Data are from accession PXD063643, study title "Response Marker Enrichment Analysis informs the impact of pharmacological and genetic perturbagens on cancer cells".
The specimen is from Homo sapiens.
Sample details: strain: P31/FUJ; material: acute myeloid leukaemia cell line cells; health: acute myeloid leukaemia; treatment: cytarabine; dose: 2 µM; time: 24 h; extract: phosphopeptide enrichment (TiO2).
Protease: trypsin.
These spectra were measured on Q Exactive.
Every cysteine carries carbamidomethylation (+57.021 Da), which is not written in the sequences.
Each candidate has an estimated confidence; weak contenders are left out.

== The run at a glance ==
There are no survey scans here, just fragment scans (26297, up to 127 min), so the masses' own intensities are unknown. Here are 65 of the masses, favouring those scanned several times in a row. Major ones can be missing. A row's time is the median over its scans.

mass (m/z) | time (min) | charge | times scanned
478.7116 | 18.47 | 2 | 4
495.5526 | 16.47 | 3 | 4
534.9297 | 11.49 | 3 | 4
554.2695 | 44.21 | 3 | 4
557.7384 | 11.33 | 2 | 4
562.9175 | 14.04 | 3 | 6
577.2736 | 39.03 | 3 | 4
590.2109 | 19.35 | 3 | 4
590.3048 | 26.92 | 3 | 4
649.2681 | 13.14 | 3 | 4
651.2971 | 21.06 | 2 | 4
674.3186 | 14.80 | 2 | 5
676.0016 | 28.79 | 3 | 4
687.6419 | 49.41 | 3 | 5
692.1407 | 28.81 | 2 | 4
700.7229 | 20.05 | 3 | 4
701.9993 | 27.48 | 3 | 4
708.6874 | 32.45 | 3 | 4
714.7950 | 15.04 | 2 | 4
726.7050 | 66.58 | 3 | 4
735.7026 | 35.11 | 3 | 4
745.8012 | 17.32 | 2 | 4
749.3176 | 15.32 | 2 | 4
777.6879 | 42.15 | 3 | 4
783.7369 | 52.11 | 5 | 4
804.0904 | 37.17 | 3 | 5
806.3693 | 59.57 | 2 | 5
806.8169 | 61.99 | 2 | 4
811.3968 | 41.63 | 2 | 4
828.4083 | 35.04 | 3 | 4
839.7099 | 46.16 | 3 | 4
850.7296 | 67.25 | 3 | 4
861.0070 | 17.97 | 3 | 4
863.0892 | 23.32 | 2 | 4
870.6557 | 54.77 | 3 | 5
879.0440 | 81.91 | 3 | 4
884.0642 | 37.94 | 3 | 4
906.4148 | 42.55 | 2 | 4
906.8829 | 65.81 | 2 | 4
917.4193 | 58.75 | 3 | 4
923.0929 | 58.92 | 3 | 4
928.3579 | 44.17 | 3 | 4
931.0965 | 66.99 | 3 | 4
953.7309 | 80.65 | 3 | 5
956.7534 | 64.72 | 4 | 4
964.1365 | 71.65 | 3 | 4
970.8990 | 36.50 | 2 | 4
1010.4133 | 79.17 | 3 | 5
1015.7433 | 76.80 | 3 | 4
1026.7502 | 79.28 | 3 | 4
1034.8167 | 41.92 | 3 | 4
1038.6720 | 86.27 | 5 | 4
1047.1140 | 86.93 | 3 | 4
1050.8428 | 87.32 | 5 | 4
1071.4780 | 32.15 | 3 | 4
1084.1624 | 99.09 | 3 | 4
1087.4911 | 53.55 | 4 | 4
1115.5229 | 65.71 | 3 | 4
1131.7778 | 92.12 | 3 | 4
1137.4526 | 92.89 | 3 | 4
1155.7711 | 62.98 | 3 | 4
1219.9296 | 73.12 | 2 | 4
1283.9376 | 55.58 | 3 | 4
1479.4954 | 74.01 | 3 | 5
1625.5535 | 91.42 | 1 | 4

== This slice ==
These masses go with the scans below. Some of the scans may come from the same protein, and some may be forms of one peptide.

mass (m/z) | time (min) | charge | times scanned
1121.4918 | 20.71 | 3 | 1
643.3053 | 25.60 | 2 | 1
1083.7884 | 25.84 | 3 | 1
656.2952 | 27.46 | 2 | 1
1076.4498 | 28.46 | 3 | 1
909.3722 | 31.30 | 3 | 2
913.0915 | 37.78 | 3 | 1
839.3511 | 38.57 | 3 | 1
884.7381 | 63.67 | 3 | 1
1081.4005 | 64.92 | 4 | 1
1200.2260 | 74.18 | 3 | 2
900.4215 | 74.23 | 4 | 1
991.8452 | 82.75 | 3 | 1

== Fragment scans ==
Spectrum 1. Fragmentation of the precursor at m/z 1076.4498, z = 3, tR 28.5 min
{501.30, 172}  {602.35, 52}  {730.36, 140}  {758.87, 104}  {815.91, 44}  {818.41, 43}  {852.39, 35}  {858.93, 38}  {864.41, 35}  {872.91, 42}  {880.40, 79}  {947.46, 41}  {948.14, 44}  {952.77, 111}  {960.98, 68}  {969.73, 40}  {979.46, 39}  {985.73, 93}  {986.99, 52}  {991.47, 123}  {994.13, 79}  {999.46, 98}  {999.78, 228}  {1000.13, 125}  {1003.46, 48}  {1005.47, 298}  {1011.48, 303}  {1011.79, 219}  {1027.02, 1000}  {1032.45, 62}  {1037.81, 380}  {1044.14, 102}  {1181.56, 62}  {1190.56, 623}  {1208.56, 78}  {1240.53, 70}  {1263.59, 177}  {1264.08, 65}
What each peak is: y4 = 501.30; y5 +T = 602.35; y7 +SE = 818.41; y8 +E = 947.46; y15 2+ = 864.41; y13-H3PO4 2+ = 730.36; y14-H3PO4 2+ = 758.87; y16-H3PO4 2+ = 858.93; y18-H3PO4 2+ = 960.98
Top hit: AS[Phospho]TNNESSNHSFGSLGSLS[Phospho]DKESETPEKK
Confidence in the match: outside chance, 10%
Not ruled out: ASTNNES[Phospho]SNHSFGSLGSLS[Phospho]DKESETPEKK [outside chance, 10%]; AS[Phospho]TNNESSNHSFGSLGS[Phospho]LSDKESETPEKK [outside chance, 10%]; ASTNNES[Phospho]SNHSFGSLGS[Phospho]LSDKESETPEKK [outside chance, 5%]
The doubt is over which residue is modified.
From: Serine/threonine-protein kinase tousled-like 1 (TLK1, Q9UKI8), if the peptide is right

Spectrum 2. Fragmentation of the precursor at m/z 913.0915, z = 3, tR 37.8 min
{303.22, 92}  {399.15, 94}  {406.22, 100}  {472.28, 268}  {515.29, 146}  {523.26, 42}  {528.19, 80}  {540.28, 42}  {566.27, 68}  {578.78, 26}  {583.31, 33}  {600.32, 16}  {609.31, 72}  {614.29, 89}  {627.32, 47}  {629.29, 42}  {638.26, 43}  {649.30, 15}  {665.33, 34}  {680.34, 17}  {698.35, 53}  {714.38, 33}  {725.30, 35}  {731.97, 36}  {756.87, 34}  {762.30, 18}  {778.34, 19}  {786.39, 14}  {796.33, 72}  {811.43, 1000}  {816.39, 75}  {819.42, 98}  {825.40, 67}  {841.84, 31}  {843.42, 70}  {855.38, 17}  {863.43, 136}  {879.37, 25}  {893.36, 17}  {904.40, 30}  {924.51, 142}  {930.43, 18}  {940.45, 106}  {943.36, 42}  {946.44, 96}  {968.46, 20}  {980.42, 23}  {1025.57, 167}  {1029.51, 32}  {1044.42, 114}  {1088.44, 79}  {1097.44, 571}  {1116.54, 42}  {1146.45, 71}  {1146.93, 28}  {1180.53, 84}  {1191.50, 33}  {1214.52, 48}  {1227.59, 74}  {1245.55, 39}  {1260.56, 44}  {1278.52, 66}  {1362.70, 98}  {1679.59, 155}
What each peak is: y4 = 472.28; y6 +NQ = 714.38; y7 +P = 811.43; y7 2+ = 406.22; y8 +L = 924.51; y9 +T = 1025.57; b6 = 629.29; b8 +TL = 843.42; y5-NH3 = 583.31; y10-NH3 2+ = 540.28; y23-H3PO4 2+ = 1227.59; b8-H2O = 825.40; int. PNQPVE = 665.33
Top hit: GQVSQETLSEEASS[Phospho]QATLPNQPVEK
Confidence in the match: uncertain, 50%
Not ruled out: GQVSQETLSEEAS[Phospho]SQATLPNQPVEK [outside chance, 30%]
The doubt is over which residue is modified.
From: Fanconi anemia group I protein (FANCI, Q9NVI1)

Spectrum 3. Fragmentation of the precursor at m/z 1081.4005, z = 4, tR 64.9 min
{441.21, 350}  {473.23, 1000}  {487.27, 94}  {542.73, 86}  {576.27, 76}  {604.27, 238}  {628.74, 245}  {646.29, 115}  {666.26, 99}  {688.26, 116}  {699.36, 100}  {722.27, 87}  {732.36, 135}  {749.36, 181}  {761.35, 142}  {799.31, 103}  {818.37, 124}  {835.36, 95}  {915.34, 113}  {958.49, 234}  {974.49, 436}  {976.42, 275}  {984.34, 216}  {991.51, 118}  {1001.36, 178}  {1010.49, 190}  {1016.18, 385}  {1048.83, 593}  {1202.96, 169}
What each peak is: no assignments
Top hit: unknown

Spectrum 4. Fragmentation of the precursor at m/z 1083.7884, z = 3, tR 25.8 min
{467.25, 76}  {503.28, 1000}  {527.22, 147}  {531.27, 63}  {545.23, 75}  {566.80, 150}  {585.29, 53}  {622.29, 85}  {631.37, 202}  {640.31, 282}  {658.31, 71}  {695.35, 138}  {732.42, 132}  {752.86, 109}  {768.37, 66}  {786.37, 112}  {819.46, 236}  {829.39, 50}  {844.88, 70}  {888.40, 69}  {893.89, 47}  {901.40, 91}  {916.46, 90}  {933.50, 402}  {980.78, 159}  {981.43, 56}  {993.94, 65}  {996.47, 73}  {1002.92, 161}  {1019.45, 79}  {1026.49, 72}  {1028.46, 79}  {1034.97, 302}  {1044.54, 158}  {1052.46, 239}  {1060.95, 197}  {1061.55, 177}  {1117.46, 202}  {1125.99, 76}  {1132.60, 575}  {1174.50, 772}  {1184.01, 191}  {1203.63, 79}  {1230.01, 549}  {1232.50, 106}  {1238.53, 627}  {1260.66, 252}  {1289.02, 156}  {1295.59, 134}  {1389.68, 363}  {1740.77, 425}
What each peak is: y5 = 503.28; y6 +K = 631.37; y7 +T = 732.42; y8 +S = 819.46; y9 +N = 933.50; y9 2+ = 467.25; y10 +Q = 1061.55; y10 2+ = 531.27; y11 +A = 1132.60; y11 2+ = 566.80; y12 +A = 1203.63; y13 +G = 1260.66; y14 +E = 1389.68; y14 2+ = 695.35; y15 2+ +D = 752.86; y17 2+ +S[Phospho]D = 893.89; y20 2+ +CSS = 1060.95; y23 2+ +DLD = 1232.50; b7 = 545.23; b8 +L = 658.31; b9 +Q = 786.37; b10 +D = 901.40; y9-NH3 = 916.46; y10-NH3 = 1044.54; y17-H3PO4 2+ = 844.88; y18-H3PO4 2+ = 888.40; y22-H3PO4 2+ = 1125.99; b7-H2O = 527.22; b8-H2O = 640.31; b9-H2O = 768.37; b11-H2O = 996.47
Top hit: GTGSGGQLQDLDCSSS[Phospho]DDEGAAQNSTKPSATK
Confidence in the match: uncertain, 60%
Not ruled out: GTGSGGQLQDLDCSS[Phospho]SDDEGAAQNSTKPSATK [outside chance, 30%]; GTGSGGQLQDLDCS[Phospho]SSDDEGAAQNSTKPSATK [outside chance, 10%]
The doubt is over which residue is modified.
From: Signal recognition particle receptor subunit alpha (SRPRA, P08240)

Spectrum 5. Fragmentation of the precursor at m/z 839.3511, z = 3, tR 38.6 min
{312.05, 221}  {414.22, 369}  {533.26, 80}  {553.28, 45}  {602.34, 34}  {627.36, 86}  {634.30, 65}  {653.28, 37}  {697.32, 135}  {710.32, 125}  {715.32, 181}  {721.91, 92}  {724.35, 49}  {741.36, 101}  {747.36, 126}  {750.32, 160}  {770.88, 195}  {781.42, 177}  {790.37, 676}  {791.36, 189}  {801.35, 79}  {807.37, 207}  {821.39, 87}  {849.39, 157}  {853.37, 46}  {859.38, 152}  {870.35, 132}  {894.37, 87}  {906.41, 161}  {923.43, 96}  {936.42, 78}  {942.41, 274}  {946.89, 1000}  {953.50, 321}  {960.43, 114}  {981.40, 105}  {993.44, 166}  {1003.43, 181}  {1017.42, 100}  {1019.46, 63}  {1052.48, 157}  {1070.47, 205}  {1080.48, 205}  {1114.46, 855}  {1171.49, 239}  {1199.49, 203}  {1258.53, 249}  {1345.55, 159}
What each peak is: y9 = 1017.42; y10 +P = 1114.46; b11 = 1171.49; b12 +S = 1258.53; b13 +S = 1345.55; y23-NH3 2+ = 1199.49; b7-H3PO4 = 715.32; b9-H3PO4 = 859.38; b10-H3PO4 = 960.43; b20-NH3 2+ = 1003.43
Top hit: TLSQSS[Phospho]ESGTLSSGPPGHTMEVSC
Confidence in the match: uncertain, 50%
Not ruled out: TLSQSSES[Phospho]GTLSSGPPGHTMEVSC [outside chance, 20%]
The doubt is over which residue is modified.
From: Protein NDRG2 (NDRG2, Q9UN36), if the peptide is right

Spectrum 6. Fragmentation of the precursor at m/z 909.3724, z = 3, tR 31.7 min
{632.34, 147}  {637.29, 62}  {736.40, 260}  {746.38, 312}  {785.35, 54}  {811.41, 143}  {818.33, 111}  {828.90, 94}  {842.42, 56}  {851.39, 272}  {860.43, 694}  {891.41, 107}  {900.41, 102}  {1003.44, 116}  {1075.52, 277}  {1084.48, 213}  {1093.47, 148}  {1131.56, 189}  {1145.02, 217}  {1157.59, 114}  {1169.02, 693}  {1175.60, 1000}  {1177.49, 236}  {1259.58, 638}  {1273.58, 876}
What each peak is: y6 = 632.34; y7 +N = 746.38; y21 2+ = 1177.49; y12-H3PO4 = 1259.58
Top hit: GSMPAYSGNNM[Oxidation]DKSDS[Phospho]ELNSEVAAR
Confidence in the match: uncertain, 40%
Not ruled out: GSMPAYSGNNM[Oxidation]DKS[Phospho]DSELNSEVAAR [outside chance, 5%]
The doubt is over which residue is modified.
From: Plasma membrane ascorbate-dependent reductase CYBRD1 (CYBRD1, Q53TN4), if the peptide is right

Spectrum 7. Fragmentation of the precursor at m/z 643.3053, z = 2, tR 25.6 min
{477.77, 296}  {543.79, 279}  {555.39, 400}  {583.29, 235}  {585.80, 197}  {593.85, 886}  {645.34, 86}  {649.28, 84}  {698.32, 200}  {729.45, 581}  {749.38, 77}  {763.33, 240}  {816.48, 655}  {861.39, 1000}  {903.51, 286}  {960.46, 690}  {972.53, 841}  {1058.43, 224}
What each peak is: y5 = 555.39; y7 +SS = 729.45; y8 +S = 816.48; y9 +S = 903.51; y10-H3PO4 = 972.53; y11-H3PO4 2+ = 543.79
Top hit: TNS[Phospho]SSSSPVVLK
Confidence in the match: probable, 90%
Not ruled out: T[Phospho]NSSSSSPVVLK [outside chance, 5%]
The doubt is over which residue is modified.
From: BRCA2-interacting transcriptional repressor EMSY (EMSY, Q7Z589)

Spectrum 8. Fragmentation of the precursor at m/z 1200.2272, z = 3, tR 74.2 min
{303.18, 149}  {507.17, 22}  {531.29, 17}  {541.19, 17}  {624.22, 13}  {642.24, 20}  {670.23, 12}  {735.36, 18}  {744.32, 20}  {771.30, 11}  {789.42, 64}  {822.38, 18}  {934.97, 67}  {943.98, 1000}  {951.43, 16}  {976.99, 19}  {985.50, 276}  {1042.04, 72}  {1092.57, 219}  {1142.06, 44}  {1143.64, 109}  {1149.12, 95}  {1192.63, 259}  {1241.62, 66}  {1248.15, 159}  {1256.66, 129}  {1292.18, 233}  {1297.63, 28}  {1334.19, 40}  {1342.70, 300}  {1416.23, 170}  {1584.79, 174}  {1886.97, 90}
What each peak is: y2 +QR = 303.18; y4 +LD = 531.29; y10 = 1143.64; y13 2+ +RYD = 789.42; y16 +PPD = 1886.97; y16 2+ = 943.98; y21 2+ = 1241.62; b4 = 541.19; b5 +E = 670.23; y16-H2O 2+ = 934.97; y17-H3PO4 2+ = 985.50; y18-H3PO4 2+ = 1042.04; y19-H3PO4 2+ = 1092.57; y20-H3PO4 2+ = 1149.12; y21-H3PO4 2+ = 1192.63; y22-H3PO4 2+ = 1256.66; y23-H3PO4 2+ = 1292.18; y24-H3PO4 2+ = 1342.70; y25-H3PO4 2+ = 1416.23; a5 = 642.24; int. FDDE = 507.17
Top hit: YFDDEFTAQSITIT[Phospho]PPDRYDSLGLLELDQR
Confidence in the match: secure, 99%
From: RAC-beta serine/threonine-protein kinase (AKT2, P31751)

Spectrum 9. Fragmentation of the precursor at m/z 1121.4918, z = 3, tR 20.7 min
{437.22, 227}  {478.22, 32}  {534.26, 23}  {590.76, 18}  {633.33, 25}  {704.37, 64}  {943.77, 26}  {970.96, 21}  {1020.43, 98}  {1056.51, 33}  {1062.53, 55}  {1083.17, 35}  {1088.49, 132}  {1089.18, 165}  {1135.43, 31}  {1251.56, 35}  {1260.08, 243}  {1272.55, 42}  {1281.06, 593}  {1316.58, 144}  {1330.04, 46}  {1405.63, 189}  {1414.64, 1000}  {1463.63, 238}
What each peak is: y4 = 478.22; y24 2+ = 1330.04; y27 2+ +PVA = 1463.63; b4 = 437.22; b5 +P = 534.26; b6 +V = 633.33; b7 +A = 704.37; y10-H3PO4 = 1020.43; y11-H3PO4 = 1135.43; y24-H3PO4 2+ = 1281.06; y25-H3PO4 2+ = 1316.58; y27-H3PO4 2+ = 1414.64; b20-H2O 2+ = 1056.51
Top hit: VAHEPVAPPEDKESESEAKVDGETAS[Phospho]DSESR
Confidence in the match: outside chance, 20%
Not ruled out: VAHEPVAPPEDKESESEAKVDGET[Phospho]ASDSESR [outside chance, 15%]; VAHEPVAPPEDKESES[Phospho]EAKVDGETASDSESR [outside chance, 5%]; VAHEPVAPPEDKES[Phospho]ESEAKVDGETASDSESR [outside chance, 5%]
The doubt is over which residue is modified.
From: Phosphatidate cytidylyltransferase 2 (CDS2, O95674), if the peptide is right

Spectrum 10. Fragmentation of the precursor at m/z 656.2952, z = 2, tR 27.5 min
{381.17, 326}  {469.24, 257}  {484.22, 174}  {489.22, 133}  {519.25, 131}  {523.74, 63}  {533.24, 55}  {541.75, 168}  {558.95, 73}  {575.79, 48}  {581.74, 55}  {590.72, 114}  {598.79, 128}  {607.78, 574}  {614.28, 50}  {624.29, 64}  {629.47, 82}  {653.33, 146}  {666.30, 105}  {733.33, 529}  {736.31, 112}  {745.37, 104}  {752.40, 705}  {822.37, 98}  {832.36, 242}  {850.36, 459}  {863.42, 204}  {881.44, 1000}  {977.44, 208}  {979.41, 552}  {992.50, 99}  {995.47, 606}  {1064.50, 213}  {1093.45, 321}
What each peak is: y7 = 745.37; b8 = 850.36; b9 +E = 979.41; b10 +N = 1093.45; b5-H3PO4 = 469.24; b7-H3PO4 = 653.33; b8-H3PO4 = 752.40; b8-H2O = 832.36; b9-H3PO4 = 881.44; b10-H3PO4 = 995.47; b11-H3PO4 2+ = 541.75; b11-H2O 2+ = 581.74; a8 = 822.37; int. PSVENS = 614.28
Top hit: KS[Phospho]PSSPSVENSI
Confidence in the match: uncertain, 45%
Not ruled out: KSPSS[Phospho]PSVENSI [uncertain, 40%]; KSPS[Phospho]SPSVENSI [outside chance, 15%]
The doubt is over which residue is modified.
From: Interactor protein for cytohesin exchange factors 1 (IPCEF1, Q8WWN9) (or a close relative)

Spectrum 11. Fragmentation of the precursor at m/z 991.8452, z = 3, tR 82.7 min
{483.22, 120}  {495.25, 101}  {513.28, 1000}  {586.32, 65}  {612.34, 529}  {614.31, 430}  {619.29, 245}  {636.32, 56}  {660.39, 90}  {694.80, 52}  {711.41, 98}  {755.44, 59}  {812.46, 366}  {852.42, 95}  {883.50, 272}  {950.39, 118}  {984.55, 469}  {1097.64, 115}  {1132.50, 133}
What each peak is: y5 = 513.28; y6 +V = 612.34; y7 +V = 711.41; y8 +T = 812.46; y9 +A = 883.50; y10 +T = 984.55; y11 +L = 1097.64; b7 = 614.31; b6-H2O = 483.22; a7 = 586.32
Top hit: VGSAADIPINISETDLS[Phospho]LLTATVVPPSGR
Confidence in the match: favoured, 70%
Not ruled out: VGSAADIPINIS[Phospho]ETDLSLLTATVVPPSGR [outside chance, 10%]; VGSAADIPINISET[Phospho]DLSLLTATVVPPSGR [outside chance, 5%]
The doubt is over which residue is modified.
From: Filamin-A (FLNA, P21333)

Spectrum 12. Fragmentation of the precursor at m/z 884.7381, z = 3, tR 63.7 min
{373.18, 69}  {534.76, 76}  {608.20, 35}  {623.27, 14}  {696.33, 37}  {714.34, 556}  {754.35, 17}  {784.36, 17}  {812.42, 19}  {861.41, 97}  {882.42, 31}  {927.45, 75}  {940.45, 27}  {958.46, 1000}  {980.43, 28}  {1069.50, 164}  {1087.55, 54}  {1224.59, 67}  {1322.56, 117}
What each peak is: y7 = 714.34; y8 +F = 861.41; y9 +P = 958.46; b5 = 608.20; b11 = 1322.56; y7-H2O = 696.33; y9-H2O = 940.45; y10-NH3 = 1069.50; y10-H2O 2+ = 534.76; b7-H3PO4 = 754.35; b11-H3PO4 = 1224.59
Top hit: LDS[Phospho]PDPFKLNDPFQPFPGNDSPK
Confidence in the match: probable, 90%
From: Epidermal growth factor receptor substrate 15 (EPS15, P42566)

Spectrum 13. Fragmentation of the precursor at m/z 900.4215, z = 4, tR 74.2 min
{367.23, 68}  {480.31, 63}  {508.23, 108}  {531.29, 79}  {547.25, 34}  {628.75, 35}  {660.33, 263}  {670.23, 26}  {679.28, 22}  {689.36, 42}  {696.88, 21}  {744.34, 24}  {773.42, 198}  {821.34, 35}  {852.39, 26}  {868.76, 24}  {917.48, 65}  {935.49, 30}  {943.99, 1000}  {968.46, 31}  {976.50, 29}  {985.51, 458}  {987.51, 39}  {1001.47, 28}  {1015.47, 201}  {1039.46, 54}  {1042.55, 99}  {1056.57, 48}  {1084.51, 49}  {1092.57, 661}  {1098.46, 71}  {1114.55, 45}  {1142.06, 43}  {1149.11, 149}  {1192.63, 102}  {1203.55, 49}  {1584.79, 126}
The same neutral mass as scan 8, in a different charge state and at about the same time. Shared peaks include scan 8's b5, y4 and y16 2+.
What each peak is: y4 = 531.29; y5 +E = 660.33; y6 +L = 773.42; y16 2+ = 943.99; b5 = 670.23; y17-H3PO4 2+ = 985.51; y19-H3PO4 2+ = 1092.57; y20-H3PO4 2+ = 1149.11; y21-H3PO4 2+ = 1192.63
Top hit: YFDDEFTAQSITIT[Phospho]PPDRYDSLGLLELDQR
Confidence in the match: probable, 90%
From: RAC-beta serine/threonine-protein kinase (AKT2, P31751)

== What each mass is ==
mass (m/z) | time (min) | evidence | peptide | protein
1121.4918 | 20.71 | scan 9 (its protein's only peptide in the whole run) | VAHEPVAPPEDKESESEAKVDGETAS[Phospho]DSESR (only a guess) | CDS2, if the peptide is right (rests on one peptide)
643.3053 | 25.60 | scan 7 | TNS[Phospho]SSSSPVVLK (site uncertain) | EMSY
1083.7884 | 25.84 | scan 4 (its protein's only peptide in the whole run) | GTGSGGQLQDLDCSSS[Phospho]DDEGAAQNSTKPSATK (site uncertain) | SRPRA (rests on one peptide)
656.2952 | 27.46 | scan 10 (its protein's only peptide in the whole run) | KS[Phospho]PSSPSVENSI (site uncertain) | IPCEF1 (or a close relative) (rests on one peptide)
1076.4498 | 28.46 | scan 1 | AS[Phospho]TNNESSNHSFGSLGSLS[Phospho]DKESETPEKK (only a guess) | TLK1, if the peptide is right
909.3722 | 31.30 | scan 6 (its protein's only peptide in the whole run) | GSMPAYSGNNM[Oxidation]DKSDS[Phospho]ELNSEVAAR (only a guess) | CYBRD1, if the peptide is right (rests on one peptide)
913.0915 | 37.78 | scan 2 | GQVSQETLSEEASS[Phospho]QATLPNQPVEK (site uncertain) | FANCI
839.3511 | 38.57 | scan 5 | TLSQSS[Phospho]ESGTLSSGPPGHTMEVSC (uncertain) | NDRG2, if the peptide is right
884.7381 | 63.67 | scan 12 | LDS[Phospho]PDPFKLNDPFQPFPGNDSPK | EPS15
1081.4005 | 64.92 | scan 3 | no label | -
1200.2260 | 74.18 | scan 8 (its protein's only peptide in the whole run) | YFDDEFTAQSITIT[Phospho]PPDRYDSLGLLELDQR | AKT2 (rests on one peptide)
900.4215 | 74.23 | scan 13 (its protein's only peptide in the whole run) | YFDDEFTAQSITIT[Phospho]PPDRYDSLGLLELDQR | AKT2 (rests on one peptide)
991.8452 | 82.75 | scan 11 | VGSAADIPINISETDLS[Phospho]LLTATVVPPSGR (site uncertain) | FLNA